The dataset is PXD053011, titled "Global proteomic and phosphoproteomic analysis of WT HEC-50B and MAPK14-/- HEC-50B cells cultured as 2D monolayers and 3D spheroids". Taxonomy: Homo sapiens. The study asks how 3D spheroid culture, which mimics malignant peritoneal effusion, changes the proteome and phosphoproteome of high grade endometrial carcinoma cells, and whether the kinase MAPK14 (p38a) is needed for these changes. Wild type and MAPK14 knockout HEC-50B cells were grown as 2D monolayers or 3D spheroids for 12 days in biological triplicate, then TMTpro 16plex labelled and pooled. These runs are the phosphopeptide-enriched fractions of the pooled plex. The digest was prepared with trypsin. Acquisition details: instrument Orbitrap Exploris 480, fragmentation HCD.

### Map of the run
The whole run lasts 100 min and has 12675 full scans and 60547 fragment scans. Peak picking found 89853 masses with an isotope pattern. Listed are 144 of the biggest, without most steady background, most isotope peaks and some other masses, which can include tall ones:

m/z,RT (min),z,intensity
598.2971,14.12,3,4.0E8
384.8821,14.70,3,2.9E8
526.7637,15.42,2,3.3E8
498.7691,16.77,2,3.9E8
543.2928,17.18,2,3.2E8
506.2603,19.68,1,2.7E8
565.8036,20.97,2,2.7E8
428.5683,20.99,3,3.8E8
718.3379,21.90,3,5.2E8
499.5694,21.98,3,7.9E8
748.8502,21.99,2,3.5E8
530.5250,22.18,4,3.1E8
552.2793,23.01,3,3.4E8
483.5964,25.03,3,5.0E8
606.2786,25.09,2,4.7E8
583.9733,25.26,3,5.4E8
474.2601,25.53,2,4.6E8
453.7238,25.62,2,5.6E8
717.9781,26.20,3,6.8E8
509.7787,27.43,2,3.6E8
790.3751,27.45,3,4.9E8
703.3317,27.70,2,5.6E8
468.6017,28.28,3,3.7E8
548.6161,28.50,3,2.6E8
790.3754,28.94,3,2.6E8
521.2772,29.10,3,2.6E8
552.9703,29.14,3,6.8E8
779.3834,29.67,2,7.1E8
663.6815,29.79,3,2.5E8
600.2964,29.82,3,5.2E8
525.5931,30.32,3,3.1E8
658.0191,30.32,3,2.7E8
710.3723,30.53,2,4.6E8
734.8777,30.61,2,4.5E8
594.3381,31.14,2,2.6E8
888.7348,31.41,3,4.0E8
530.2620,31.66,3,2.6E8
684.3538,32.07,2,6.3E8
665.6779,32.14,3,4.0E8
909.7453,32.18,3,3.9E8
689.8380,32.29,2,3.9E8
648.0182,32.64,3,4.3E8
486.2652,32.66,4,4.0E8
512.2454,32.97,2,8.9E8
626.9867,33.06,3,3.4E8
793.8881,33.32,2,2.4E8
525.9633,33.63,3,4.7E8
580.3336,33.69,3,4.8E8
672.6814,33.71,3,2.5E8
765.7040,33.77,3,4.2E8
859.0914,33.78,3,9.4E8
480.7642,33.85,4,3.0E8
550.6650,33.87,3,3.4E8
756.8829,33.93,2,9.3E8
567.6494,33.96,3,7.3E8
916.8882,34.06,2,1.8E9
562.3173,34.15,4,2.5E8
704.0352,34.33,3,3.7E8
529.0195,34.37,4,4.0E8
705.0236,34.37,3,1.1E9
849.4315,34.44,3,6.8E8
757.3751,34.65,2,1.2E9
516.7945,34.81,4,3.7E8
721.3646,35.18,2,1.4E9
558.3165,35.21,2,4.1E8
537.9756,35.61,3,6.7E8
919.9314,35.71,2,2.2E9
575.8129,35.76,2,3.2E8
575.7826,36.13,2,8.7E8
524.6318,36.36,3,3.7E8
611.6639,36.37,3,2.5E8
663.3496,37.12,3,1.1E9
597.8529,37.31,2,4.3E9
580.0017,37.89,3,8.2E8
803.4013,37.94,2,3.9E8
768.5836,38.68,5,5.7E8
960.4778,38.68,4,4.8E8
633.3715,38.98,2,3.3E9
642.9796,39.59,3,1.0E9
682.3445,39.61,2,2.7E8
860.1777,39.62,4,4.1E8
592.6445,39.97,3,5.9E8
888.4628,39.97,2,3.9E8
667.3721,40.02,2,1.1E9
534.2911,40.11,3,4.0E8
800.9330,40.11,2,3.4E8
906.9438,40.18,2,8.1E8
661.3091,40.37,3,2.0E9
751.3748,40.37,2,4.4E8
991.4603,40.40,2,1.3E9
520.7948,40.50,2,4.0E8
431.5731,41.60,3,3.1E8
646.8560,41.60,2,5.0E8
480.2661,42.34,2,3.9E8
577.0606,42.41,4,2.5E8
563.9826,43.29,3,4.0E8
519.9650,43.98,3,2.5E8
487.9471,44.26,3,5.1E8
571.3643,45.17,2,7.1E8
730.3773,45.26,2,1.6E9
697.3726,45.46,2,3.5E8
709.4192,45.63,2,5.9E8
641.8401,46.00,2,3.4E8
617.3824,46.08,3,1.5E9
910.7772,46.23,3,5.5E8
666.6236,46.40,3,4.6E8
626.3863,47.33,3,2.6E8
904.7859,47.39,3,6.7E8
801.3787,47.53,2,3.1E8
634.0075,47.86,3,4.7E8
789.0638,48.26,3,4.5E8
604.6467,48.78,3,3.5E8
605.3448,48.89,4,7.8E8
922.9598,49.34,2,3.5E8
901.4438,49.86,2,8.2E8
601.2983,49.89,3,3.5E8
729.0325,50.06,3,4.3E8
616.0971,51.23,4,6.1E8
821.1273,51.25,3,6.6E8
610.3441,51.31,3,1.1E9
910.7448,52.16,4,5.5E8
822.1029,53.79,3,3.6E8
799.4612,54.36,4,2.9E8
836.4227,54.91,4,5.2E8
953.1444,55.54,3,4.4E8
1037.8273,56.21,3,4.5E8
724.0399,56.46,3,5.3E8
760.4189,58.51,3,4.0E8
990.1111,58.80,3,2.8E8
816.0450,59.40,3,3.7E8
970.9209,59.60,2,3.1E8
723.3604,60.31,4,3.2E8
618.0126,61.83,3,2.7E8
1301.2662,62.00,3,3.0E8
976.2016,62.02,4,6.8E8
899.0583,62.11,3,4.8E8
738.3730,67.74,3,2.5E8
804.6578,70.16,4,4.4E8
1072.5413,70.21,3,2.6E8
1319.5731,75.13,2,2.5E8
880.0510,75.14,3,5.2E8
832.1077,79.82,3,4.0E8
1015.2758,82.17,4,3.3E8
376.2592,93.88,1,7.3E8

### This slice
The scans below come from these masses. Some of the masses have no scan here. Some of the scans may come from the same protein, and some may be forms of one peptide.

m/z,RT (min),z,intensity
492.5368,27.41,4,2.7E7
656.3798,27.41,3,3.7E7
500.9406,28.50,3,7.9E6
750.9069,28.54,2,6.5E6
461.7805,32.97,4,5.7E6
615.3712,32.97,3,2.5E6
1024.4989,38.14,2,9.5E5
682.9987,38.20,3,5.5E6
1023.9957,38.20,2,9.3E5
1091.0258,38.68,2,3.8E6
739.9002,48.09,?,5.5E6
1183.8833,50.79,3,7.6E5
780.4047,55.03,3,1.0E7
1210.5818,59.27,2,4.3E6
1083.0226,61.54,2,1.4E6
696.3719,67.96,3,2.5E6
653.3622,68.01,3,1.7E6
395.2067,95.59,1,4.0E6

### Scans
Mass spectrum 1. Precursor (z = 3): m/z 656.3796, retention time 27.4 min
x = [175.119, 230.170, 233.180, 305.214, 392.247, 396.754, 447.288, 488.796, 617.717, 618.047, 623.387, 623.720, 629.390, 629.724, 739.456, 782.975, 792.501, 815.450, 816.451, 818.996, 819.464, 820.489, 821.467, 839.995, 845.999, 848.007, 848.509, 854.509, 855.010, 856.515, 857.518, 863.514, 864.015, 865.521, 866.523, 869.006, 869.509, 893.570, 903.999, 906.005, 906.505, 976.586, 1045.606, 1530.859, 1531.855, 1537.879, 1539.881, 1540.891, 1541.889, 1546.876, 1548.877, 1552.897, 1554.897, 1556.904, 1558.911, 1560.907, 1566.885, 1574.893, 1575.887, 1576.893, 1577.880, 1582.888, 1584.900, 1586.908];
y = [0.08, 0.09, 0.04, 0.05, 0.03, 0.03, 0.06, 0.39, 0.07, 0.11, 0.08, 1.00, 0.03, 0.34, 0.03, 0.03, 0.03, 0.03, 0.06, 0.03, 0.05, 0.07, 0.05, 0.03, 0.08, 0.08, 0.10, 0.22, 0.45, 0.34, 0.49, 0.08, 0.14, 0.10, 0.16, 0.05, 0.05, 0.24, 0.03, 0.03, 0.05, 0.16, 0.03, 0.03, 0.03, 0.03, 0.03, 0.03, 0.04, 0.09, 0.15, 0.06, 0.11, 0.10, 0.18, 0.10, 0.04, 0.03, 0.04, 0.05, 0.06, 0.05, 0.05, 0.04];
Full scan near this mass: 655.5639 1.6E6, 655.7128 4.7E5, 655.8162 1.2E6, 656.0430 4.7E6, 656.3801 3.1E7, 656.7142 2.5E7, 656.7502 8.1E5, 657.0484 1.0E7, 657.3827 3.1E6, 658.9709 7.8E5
Best match: [+304.2071]-SK[+304.2071]S[+79.9663]PSGQK[+304.2071]R (99%)
Protein: RNA-binding protein 12 (RBM12, Q9NTZ6)
Fragment matches: 175.119 [y1], 305.214 [tag ion], 392.247 [b1], 396.754 [y4^2+], 447.288 [b3-H3PO4^2+], 488.796 [y6^2+], 623.720 [parent-H3PO4^3+], 739.456 [y8-H3PO4^2+], 792.501 [y4], 893.570 [b3-H3PO4], 976.586 [y6], 1045.606 [y7-H3PO4], 1575.887 [y8], 1576.893 [y8 13C]

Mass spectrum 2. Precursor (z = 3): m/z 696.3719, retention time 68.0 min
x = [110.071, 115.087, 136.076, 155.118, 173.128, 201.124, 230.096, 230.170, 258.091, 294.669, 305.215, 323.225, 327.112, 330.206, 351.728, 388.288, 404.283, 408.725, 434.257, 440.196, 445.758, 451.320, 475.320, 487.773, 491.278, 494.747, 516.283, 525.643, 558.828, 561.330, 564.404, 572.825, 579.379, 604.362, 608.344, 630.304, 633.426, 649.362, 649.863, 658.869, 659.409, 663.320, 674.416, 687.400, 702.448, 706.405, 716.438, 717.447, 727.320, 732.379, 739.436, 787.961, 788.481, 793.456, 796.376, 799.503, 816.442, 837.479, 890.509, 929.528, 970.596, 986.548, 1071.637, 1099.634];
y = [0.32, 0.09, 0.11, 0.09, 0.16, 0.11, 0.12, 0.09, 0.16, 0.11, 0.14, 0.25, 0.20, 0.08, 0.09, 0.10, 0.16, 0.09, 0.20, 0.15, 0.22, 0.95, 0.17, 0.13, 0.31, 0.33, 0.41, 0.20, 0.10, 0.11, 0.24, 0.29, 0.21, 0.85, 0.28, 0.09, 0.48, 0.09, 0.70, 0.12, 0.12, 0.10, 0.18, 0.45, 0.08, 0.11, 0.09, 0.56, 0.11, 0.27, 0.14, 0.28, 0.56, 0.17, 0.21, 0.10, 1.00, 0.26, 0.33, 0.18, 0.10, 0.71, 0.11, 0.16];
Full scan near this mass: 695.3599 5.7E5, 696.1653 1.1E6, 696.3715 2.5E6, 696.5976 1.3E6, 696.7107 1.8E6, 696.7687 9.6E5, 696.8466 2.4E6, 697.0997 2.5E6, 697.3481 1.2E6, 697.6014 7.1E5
Best match: [+304.2071]-EGPVEIGLPC[+57.0215]S[+79.9663]IK[+304.2071] (90%)
Protein: Protein kinase C theta type (PRKCQ, Q04759)
Fragment matches: 305.215 [tag ion], 434.257 [b1], 445.758 [y5-H3PO4^2+], 451.320 [y1], 491.278 [b2], 494.747 [y5^2+], 564.404 [y2], 633.426 [y3-H3PO4], 659.409 [a4], 687.400 [b4], 793.456 [y4-H3PO4], 816.442 [b5], 890.509 [y5-H3PO4], 929.528 [b6], 986.548 [b7], 1071.637 [a8], 1099.634 [b8]

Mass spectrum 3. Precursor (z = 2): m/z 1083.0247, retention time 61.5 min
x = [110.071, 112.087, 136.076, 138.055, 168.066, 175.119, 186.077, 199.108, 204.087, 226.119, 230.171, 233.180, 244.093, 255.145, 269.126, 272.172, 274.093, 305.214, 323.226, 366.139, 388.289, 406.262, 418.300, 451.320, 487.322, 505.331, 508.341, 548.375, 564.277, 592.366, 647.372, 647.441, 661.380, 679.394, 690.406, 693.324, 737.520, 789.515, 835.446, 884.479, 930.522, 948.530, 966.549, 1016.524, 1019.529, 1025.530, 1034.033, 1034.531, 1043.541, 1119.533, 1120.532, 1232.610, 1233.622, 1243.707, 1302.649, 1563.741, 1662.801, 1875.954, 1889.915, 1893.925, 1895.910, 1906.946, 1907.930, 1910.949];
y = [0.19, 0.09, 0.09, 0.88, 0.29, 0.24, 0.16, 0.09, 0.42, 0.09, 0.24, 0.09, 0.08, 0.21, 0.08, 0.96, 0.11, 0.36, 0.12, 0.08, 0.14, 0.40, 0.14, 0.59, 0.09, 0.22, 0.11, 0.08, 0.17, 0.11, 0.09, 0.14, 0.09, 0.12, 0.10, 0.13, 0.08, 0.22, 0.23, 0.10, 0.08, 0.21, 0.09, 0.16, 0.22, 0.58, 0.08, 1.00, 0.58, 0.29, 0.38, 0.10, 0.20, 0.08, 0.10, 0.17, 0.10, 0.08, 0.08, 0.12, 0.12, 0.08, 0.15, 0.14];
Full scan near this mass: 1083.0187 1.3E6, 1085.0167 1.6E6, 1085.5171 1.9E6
Best match: [+304.2071]-TVSSS[+79.9663]SLPSLEEYEPR (55%); alternatively [+304.2071]-TVSSSS[+79.9663]LPSLEEYEPR (40%)
The fragments leave the site open.
Protein: Probable helicase with zinc finger domain (HELZ, P42694)
Fragment matches for the leading candidate: 112.087 [imm. R-NH3], 136.076 [imm. Y], 175.119 [y1], 255.145 [y2-NH3], 272.172 [y2], 305.214 [tag ion], 406.262 [b1], 487.322 [b2-H2O], 505.331 [b2], 564.277 [y4], 592.366 [b3], 661.380 [b4-H2O], 679.394 [b4], 693.324 [y5], 835.446 [b6-H3PO4], 948.530 [b7-H3PO4], 1034.033 [parent-H3PO4^2+], 1119.533 [y9], 1120.532 [y9 13C], 1232.610 [y10]

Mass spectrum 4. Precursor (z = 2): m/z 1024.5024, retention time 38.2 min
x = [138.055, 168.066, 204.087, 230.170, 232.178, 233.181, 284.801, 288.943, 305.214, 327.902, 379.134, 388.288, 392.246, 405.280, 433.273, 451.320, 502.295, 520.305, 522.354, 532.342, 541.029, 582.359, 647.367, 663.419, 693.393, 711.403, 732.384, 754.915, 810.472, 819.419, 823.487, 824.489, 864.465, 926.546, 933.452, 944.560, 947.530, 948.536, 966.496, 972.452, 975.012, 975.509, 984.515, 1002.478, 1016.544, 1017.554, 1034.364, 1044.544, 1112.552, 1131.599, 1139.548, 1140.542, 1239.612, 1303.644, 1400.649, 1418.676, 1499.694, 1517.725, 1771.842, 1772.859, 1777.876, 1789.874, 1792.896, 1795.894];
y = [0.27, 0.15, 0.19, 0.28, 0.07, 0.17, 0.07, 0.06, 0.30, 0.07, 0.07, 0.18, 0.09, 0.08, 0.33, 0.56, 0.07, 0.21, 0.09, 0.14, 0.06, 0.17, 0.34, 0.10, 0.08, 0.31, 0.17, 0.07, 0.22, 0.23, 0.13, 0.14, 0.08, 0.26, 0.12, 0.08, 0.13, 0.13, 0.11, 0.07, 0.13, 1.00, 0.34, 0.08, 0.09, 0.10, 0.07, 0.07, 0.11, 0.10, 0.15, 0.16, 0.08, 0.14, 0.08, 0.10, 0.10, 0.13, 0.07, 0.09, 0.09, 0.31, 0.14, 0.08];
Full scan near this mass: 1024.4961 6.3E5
Best match: [+304.2071]-QVDGDNS[+79.9663]HVEMK[+304.2071] isolated at M+1 (99%)
Protein: Transferrin receptor protein 1 (TFRC, P02786)
Fragment matches: 305.214 [tag ion], 405.280 [a1], 433.273 [b1], 451.320 [y1], 532.342 [b2], 582.359 [y2], 647.367 [b3], 693.393 [y3-H2O], 711.403 [y3], 810.472 [y4], 819.419 [b5], 933.452 [b6], 947.530 [y5], 948.536 [y5 13C], 975.012 [parent-H3PO4^2+], 975.509 [parent-H3PO4^2+ 13C], 1002.478 [b7-H3PO4], 1016.544 [y6-H3PO4], 1017.554 [y6-H3PO4 13C], 1139.548 [b8-H3PO4], 1140.542 [b8-H3PO4 13C]

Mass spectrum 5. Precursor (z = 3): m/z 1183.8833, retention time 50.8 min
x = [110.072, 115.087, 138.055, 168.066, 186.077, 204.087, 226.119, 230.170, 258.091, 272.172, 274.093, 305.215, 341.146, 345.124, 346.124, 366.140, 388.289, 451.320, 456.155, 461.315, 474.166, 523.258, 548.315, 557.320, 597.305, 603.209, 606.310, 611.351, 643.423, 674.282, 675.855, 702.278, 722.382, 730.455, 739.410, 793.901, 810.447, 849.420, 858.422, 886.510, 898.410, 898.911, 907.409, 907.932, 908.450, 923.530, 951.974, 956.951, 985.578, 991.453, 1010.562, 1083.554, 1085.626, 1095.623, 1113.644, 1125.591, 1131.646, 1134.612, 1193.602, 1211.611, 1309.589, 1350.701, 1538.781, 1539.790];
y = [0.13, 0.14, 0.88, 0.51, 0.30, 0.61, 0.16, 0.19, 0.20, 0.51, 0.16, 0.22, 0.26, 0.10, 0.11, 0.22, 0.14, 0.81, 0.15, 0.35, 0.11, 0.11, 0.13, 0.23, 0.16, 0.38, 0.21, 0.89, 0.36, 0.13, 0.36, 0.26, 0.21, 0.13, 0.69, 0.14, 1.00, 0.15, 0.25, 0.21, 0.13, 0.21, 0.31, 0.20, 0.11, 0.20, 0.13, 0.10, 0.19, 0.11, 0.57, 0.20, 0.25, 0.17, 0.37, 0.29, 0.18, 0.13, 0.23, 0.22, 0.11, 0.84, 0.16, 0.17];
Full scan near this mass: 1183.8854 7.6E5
Best match: [+304.2071]-RIS[+79.9663]SS[+79.9663]SVQPC[+57.0215]SEEVSTPQDSLAQC[+57.0215]K[+304.2071] isolated at M+1 (25%); alternatively [+304.2071]-RIS[+79.9663]SSS[+79.9663]VQPC[+57.0215]SEEVSTPQDSLAQC[+57.0215]K[+304.2071] isolated at M+1 (25%); alternatively [+304.2071]-RISSS[+79.9663]S[+79.9663]VQPC[+57.0215]SEEVSTPQDSLAQC[+57.0215]K[+304.2071] isolated at M+1 (20%); alternatively [+304.2071]-RISS[+79.9663]S[+79.9663]SVQPC[+57.0215]SEEVSTPQDSLAQC[+57.0215]K[+304.2071] isolated at M+1 (15%)
The fragments leave the site open.
Protein: Probable helicase with zinc finger domain (HELZ, P42694)
Fragment matches for the leading candidate: 226.119 [QP internal], 258.091 [PC[+57.0215] internal], 305.215 [tag ion], 341.146 [PQD internal], 345.124 [PC[+57.0215]S internal], 346.124 [SEE internal], 451.320 [y1], 461.315 [b1], 474.166 [PC[+57.0215]SE internal], 603.209 [PC[+57.0215]SEE internal], 606.310 [b8-H3PO4^2+], 611.351 [y2], 643.423 [b3-H3PO4], 675.855 [y9^2+], 702.278 [PC[+57.0215]SEEV internal], 722.382 [y3-NH3], 730.455 [b4-H3PO4], 739.410 [y3], 810.447 [y4], 907.409 [b13-H3PO4^2+], 923.530 [y5], 956.951 [b14-H3PO4^2+], 1010.562 [y6], 1083.554 [b7-H3PO4], 1125.591 [y7], 1211.611 [b8-H3PO4], 1309.589 [b8], 1350.701 [y9], 1538.781 [y11], 1539.790 [y11 13C]

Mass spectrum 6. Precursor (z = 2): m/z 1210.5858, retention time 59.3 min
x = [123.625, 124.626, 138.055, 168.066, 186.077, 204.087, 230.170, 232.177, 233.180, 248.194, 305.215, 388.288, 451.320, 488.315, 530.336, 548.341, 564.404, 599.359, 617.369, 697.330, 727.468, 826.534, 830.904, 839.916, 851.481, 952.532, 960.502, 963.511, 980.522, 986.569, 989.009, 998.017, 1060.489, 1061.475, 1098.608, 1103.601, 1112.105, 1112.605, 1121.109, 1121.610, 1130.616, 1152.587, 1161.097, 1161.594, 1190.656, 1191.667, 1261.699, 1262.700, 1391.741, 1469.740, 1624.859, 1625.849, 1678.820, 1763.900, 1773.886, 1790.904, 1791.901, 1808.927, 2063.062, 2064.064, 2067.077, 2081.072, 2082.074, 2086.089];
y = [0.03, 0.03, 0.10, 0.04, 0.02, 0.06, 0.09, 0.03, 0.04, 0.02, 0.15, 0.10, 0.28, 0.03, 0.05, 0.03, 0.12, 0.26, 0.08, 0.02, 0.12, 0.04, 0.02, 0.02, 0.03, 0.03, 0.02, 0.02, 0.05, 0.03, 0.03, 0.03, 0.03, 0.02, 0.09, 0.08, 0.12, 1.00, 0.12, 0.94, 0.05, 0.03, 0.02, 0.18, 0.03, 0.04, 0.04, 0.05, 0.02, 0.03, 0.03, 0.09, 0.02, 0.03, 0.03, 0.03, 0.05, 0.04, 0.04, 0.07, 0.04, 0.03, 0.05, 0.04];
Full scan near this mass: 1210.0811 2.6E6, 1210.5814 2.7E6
Best match: [+304.2071]-S[+79.9663]RS[+79.9663]PHEAGFC[+57.0215]VYLK[+304.2071] isolated at M+1 (90%)
Protein: RNA-binding protein 12 (RBM12, Q9NTZ6)
Fragment matches: 305.215 [tag ion], 451.320 [y1], 530.336 [b2-H3PO4], 564.404 [y2], 697.330 [b3-H3PO4], 727.468 [y3], 826.534 [y4], 986.569 [y5], 1060.489 [b6-H3PO4], 1161.097 [parent-H3PO4^2+], 1161.594 [parent-H3PO4^2+ 13C], 1190.656 [y7], 1191.667 [y7 13C], 1261.699 [y8], 1262.700 [y8 13C], 1624.859 [y11]

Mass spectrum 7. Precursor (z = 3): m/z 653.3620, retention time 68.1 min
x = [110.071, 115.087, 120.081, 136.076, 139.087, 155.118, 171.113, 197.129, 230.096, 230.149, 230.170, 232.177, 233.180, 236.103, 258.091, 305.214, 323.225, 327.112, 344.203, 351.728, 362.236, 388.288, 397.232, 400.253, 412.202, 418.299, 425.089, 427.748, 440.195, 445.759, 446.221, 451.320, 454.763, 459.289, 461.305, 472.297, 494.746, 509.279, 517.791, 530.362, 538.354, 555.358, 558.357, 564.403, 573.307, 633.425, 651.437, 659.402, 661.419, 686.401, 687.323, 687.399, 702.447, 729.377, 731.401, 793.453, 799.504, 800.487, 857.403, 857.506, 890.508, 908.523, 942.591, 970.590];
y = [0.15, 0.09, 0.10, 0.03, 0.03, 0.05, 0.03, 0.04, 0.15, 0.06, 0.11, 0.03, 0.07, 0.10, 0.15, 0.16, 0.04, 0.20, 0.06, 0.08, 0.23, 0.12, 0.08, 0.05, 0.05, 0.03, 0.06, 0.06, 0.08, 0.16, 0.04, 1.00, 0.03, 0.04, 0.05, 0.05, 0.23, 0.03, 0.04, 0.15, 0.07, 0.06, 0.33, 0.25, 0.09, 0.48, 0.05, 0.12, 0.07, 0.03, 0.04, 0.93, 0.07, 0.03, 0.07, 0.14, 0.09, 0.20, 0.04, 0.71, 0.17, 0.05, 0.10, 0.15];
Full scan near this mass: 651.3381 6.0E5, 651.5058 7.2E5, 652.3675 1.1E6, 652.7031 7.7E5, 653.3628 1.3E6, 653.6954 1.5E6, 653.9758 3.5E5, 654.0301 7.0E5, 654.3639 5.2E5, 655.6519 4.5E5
Compared with scan 2, this peptide measures about 129.03 Da lighter. Shared peaks include that scan's y1, y2 and y5^2+. Moved by the same mass: that scan's b4 to 558.357 (b3 here), b5 to 687.399 (b4 here), b6 to 800.487 (b5 here), b7 to 857.506 (b6 here), b8 to 970.590 (b7 here).
Best match: [+304.2071]-GPVEIGLPC[+57.0215]S[+79.9663]IK[+304.2071] (99%)
Protein: Protein kinase C theta type (PRKCQ, Q04759)
Fragment matches: 171.113 [IG internal], 197.129 [PV internal], 230.096 [PC[+57.0215]-CO internal], 258.091 [PC[+57.0215] internal], 305.214 [tag ion], 362.236 [b1], 397.232 [y4-H3PO4^2+], 425.089 [PC[+57.0215]S[+79.9663] internal], 445.759 [y5-H3PO4^2+], 446.221 [y4^2+], 451.320 [y1], 459.289 [b2], 494.746 [y5^2+], 530.362 [a3], 558.357 [b3], 564.403 [y2], 633.425 [y3-H3PO4], 659.402 [a4], 687.399 [b4], 731.401 [y3], 793.453 [y4-H3PO4], 800.487 [b5], 857.506 [b6], 890.508 [y5-H3PO4], 942.591 [a7], 970.590 [b7]

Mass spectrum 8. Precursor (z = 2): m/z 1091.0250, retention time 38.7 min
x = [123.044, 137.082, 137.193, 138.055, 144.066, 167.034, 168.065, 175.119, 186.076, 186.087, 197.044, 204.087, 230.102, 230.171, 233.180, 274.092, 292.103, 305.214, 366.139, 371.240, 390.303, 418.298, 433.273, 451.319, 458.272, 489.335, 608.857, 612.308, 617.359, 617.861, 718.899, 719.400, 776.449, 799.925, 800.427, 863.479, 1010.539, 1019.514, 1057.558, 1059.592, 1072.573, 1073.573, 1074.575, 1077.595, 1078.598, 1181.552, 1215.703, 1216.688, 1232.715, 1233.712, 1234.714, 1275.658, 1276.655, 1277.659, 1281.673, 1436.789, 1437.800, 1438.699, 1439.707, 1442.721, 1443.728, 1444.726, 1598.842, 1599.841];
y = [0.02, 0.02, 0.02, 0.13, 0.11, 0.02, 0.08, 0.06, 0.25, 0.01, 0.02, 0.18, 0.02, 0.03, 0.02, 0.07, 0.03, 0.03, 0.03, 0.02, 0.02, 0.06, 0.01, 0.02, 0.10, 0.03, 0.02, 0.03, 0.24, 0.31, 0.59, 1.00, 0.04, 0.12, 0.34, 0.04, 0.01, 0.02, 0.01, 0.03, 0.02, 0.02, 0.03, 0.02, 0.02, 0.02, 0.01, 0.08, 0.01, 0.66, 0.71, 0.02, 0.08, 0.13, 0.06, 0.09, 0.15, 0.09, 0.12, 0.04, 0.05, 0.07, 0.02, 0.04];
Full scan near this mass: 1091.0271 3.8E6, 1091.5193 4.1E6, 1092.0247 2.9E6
Best match: [+304.2071]-LAGTESPVR with O-linked sugar of composition HexNAc1Hex1NeuAc2 (+947.323 Da); the site is not settled (90%)
Protein: Transferrin receptor protein 1 (TFRC, P02786)
Fragment matches: 138.055 [ox HexNAc fragment], 144.066 [ox HexNAc fragment], 168.065 [ox HexNAc-2H2O], 175.119 [y1], 186.076 [ox HexNAc-H2O], 204.087 [ox HexNAc], 274.092 [ox NeuAc-H2O], 292.103 [ox NeuAc], 305.214 [tag ion], 366.139 [ox HexHexNAc], 371.240 [y3], 390.303 [a1], 418.298 [b1], 458.272 [y4], 489.335 [b2], 617.359 [Y0^2+], 617.861 [Y0^2+ 13C], 718.899 [Y1^2+], 719.400 [Y1^2+ 13C], 776.449 [b5], 863.479 [b6], 1059.592 [b8], 1233.712 [Y0], 1234.714 [Y0 13C], 1436.789 [Y1]

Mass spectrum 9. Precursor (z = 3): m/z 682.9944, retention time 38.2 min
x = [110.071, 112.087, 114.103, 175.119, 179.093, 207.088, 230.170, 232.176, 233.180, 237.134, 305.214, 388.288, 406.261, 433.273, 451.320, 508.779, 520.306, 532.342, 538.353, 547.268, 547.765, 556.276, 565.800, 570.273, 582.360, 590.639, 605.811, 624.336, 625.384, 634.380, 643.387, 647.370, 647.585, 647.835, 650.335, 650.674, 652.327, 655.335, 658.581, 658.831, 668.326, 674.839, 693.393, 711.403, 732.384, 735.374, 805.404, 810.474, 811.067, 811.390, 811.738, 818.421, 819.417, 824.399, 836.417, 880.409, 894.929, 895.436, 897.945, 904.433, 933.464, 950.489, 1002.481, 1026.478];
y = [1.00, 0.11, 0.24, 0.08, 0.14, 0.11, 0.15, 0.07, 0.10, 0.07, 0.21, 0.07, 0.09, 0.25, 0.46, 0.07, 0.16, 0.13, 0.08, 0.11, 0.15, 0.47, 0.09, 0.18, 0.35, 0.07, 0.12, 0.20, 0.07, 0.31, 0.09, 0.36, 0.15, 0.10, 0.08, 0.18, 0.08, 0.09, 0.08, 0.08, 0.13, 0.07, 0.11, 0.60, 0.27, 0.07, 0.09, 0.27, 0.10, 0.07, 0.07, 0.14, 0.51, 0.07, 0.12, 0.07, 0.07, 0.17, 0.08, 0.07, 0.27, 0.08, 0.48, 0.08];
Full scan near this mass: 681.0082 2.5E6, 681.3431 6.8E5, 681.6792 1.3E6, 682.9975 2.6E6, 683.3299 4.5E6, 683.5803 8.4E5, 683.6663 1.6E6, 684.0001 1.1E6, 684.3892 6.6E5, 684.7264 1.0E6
Best match: [+304.2071]-QVDGDNS[+79.9663]HVEMK[+304.2071] (90%)
Protein: Transferrin receptor protein 1 (TFRC, P02786)
Fragment matches: 110.071 [imm. H], 237.134 [HV internal], 305.214 [tag ion], 433.273 [b1], 451.320 [y1], 508.779 [y6-H3PO4^2+], 532.342 [b2], 565.800 [y7-H3PO4^2+], 570.273 [b8-H3PO4^2+], 582.360 [y2], 647.370 [b3], 650.335 [parent-H3PO4^3+], 693.393 [y3-H2O], 711.403 [y3], 810.474 [y4], 819.417 [b5], 933.464 [b6], 1002.481 [b7-H3PO4]

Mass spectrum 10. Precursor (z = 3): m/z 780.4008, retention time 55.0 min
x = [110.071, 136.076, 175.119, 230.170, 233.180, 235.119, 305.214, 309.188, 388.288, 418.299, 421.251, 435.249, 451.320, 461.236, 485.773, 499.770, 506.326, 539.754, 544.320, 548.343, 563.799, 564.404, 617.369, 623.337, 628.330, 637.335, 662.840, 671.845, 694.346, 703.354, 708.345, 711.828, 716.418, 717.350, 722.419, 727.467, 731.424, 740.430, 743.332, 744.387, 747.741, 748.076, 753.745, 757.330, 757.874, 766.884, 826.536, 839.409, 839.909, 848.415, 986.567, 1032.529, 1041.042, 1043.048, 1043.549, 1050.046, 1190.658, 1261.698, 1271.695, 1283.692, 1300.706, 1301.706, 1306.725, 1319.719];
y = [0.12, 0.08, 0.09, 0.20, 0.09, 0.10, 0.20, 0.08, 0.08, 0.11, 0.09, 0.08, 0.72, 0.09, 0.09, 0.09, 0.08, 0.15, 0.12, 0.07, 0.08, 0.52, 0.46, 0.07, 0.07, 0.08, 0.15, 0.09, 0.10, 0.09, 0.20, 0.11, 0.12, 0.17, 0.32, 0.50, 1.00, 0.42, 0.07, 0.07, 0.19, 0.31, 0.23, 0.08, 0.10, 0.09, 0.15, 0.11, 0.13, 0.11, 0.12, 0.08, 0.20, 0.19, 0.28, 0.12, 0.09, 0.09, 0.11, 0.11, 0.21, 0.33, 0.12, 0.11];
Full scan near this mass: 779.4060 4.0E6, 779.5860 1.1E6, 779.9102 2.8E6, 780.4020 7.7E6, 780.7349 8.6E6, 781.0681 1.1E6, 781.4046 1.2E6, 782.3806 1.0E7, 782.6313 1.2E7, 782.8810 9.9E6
Best match: [+304.2071]-SRS[+79.9663]PHEAGFC[+57.0215]VYLK[+304.2071] (95%)
Protein: RNA-binding protein 12 (RBM12, Q9NTZ6)
Fragment matches: 110.071 [imm. H], 136.076 [imm. Y], 305.214 [tag ion], 309.188 [b3-H3PO4^2+], 451.320 [y1], 539.754 [b6^2+], 548.343 [b2], 564.404 [y2], 617.369 [b3-H3PO4], 628.330 [b9-H3PO4^2+], 708.345 [b10-H3PO4^2+], 727.467 [y3], 747.741 [parent-H3PO4^3+], 748.076 [parent-H3PO4^3+ 13C], 757.330 [b10^2+], 757.874 [b11-H3PO4^2+], 826.536 [y4], 839.409 [b12-H3PO4^2+], 839.909 [b12-H3PO4^2+ 13C], 986.567 [y5], 1190.658 [y7], 1261.698 [y8]

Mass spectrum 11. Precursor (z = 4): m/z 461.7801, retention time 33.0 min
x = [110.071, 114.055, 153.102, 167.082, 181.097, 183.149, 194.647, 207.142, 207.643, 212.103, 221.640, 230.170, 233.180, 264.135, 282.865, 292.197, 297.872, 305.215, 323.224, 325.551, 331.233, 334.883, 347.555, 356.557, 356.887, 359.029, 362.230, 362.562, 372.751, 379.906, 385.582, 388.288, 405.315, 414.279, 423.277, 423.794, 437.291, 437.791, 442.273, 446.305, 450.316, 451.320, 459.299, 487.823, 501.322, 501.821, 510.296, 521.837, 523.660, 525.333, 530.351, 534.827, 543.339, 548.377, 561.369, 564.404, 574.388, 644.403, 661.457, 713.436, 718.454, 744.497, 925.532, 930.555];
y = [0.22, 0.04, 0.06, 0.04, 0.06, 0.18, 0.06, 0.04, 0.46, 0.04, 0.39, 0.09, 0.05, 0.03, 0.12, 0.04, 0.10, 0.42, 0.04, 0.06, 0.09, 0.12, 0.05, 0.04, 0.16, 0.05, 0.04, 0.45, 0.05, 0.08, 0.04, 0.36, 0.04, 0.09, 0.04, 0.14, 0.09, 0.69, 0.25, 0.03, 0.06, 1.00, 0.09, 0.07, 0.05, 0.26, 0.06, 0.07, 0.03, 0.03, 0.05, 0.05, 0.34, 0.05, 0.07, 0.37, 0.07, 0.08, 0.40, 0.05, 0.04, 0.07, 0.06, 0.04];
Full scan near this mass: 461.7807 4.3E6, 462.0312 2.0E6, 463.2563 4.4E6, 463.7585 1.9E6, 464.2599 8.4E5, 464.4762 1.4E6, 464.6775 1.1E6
Best match: [+304.2071]-HK[+304.2071]QT[+79.9663]PIK[+304.2071] (99%)
Protein: Probable helicase with zinc finger domain (HELZ, P42694)
Fragment matches: 110.071 [imm. H], 221.640 [b1^2+], 292.197 [b2^3+], 305.215 [tag ion], 331.233 [y3^2+], 334.883 [b3^3+], 372.751 [y4-H3PO4^2+], 414.279 [a1], 437.291 [parent-H3PO4^4+], 437.791 [b2^2+], 442.273 [b1], 451.320 [y1], 501.821 [b3^2+], 543.339 [b4-H3PO4^2+], 561.369 [K[+304.2071]Q internal], 564.404 [y2], 661.457 [y3], 744.497 [y4-H3PO4]

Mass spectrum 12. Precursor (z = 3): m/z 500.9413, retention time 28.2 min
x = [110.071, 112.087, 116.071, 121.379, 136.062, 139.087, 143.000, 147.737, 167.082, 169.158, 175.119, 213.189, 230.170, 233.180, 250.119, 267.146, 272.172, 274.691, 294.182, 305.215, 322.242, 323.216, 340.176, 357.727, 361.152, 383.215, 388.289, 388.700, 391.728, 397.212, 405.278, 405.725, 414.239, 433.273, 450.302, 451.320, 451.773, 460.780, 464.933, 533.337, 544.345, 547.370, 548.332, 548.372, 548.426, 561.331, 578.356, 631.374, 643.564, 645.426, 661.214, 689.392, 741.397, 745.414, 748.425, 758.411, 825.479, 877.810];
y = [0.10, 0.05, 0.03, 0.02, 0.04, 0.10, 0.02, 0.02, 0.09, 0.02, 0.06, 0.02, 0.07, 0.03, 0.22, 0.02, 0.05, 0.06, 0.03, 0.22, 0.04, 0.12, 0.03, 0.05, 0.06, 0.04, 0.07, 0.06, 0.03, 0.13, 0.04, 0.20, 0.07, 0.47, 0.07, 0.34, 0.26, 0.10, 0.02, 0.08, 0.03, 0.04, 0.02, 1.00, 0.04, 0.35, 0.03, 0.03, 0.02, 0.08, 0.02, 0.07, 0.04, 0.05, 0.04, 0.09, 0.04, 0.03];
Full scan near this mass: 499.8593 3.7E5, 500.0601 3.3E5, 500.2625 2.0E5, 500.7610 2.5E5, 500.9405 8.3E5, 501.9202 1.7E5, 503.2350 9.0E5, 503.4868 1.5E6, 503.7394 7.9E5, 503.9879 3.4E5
Best match: [+304.2071]-QQQS[+79.9663]PPK[+304.2071] (99%)
Protein: Probable helicase with zinc finger domain (HELZ, P42694)
Fragment matches: 274.691 [y2^2+], 305.215 [tag ion], 323.216 [y3^2+], 357.727 [y4-H3PO4^2+], 405.278 [a1], 433.273 [b1], 451.320 [y1], 533.337 [a2], 548.372 [y2], 561.331 [b2], 645.426 [y3], 689.392 [b3], 758.411 [b4-H3PO4]

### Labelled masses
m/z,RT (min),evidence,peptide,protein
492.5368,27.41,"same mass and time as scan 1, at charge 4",[+304.2071]-SK[+304.2071]S[+79.9663]PSGQK[+304.2071]R,RBM12
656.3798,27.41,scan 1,[+304.2071]-SK[+304.2071]S[+79.9663]PSGQK[+304.2071]R,RBM12
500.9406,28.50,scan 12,[+304.2071]-QQQS[+79.9663]PPK[+304.2071],HELZ
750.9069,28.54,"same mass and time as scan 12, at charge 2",[+304.2071]-QQQS[+79.9663]PPK[+304.2071],HELZ
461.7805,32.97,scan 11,[+304.2071]-HK[+304.2071]QT[+79.9663]PIK[+304.2071],HELZ
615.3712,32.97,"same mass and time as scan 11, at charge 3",[+304.2071]-HK[+304.2071]QT[+79.9663]PIK[+304.2071],HELZ
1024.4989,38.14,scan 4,[+304.2071]-QVDGDNS[+79.9663]HVEMK[+304.2071] isolated at M+1,TFRC
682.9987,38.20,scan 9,[+304.2071]-QVDGDNS[+79.9663]HVEMK[+304.2071],TFRC
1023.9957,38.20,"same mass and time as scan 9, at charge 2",[+304.2071]-QVDGDNS[+79.9663]HVEMK[+304.2071],TFRC
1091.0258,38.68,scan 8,[+304.2071]-LAGTESPVR + O-linked sugar of composition HexNAc1Hex1NeuAc2 (+947.323 Da) (site open),TFRC
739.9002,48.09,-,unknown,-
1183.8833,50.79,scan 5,[+304.2071]-RIS[+79.9663]SS[+79.9663]SVQPC[+57.0215]SEEVSTPQDSLAQC[+57.0215]K[+304.2071] isolated at M+1 (site uncertain),HELZ
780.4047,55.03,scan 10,[+304.2071]-SRS[+79.9663]PHEAGFC[+57.0215]VYLK[+304.2071],RBM12
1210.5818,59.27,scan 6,[+304.2071]-S[+79.9663]RS[+79.9663]PHEAGFC[+57.0215]VYLK[+304.2071] isolated at M+1,RBM12
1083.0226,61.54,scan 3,[+304.2071]-TVSSS[+79.9663]SLPSLEEYEPR (site uncertain),HELZ
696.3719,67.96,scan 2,[+304.2071]-EGPVEIGLPC[+57.0215]S[+79.9663]IK[+304.2071],PRKCQ
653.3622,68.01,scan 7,[+304.2071]-GPVEIGLPC[+57.0215]S[+79.9663]IK[+304.2071],PRKCQ
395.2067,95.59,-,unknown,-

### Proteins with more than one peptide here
- Scans 1, 6 and 10: 2 peptides of RNA-binding protein 12 (RBM12, Q9NTZ6). These scans cover residues 411-419 and 422-435 of its 932 residues.
- Scans 2 and 7: 2 peptides of Protein kinase C theta type (PRKCQ, Q04759). These scans cover residues 313-325 of its 706 residues.
- Scans 3, 5, 11 and 12: 4 peptides of Probable helicase with zinc finger domain (HELZ, P42694). These scans cover residues 1004-1010, 1123-1129, 1736-1751 and 1761-1785 of its 1942 residues.
- Scans 4, 8 and 9: 2 peptides of Transferrin receptor protein 1 (TFRC, P02786). These scans cover residues 28-39 and 101-109 of its 760 residues.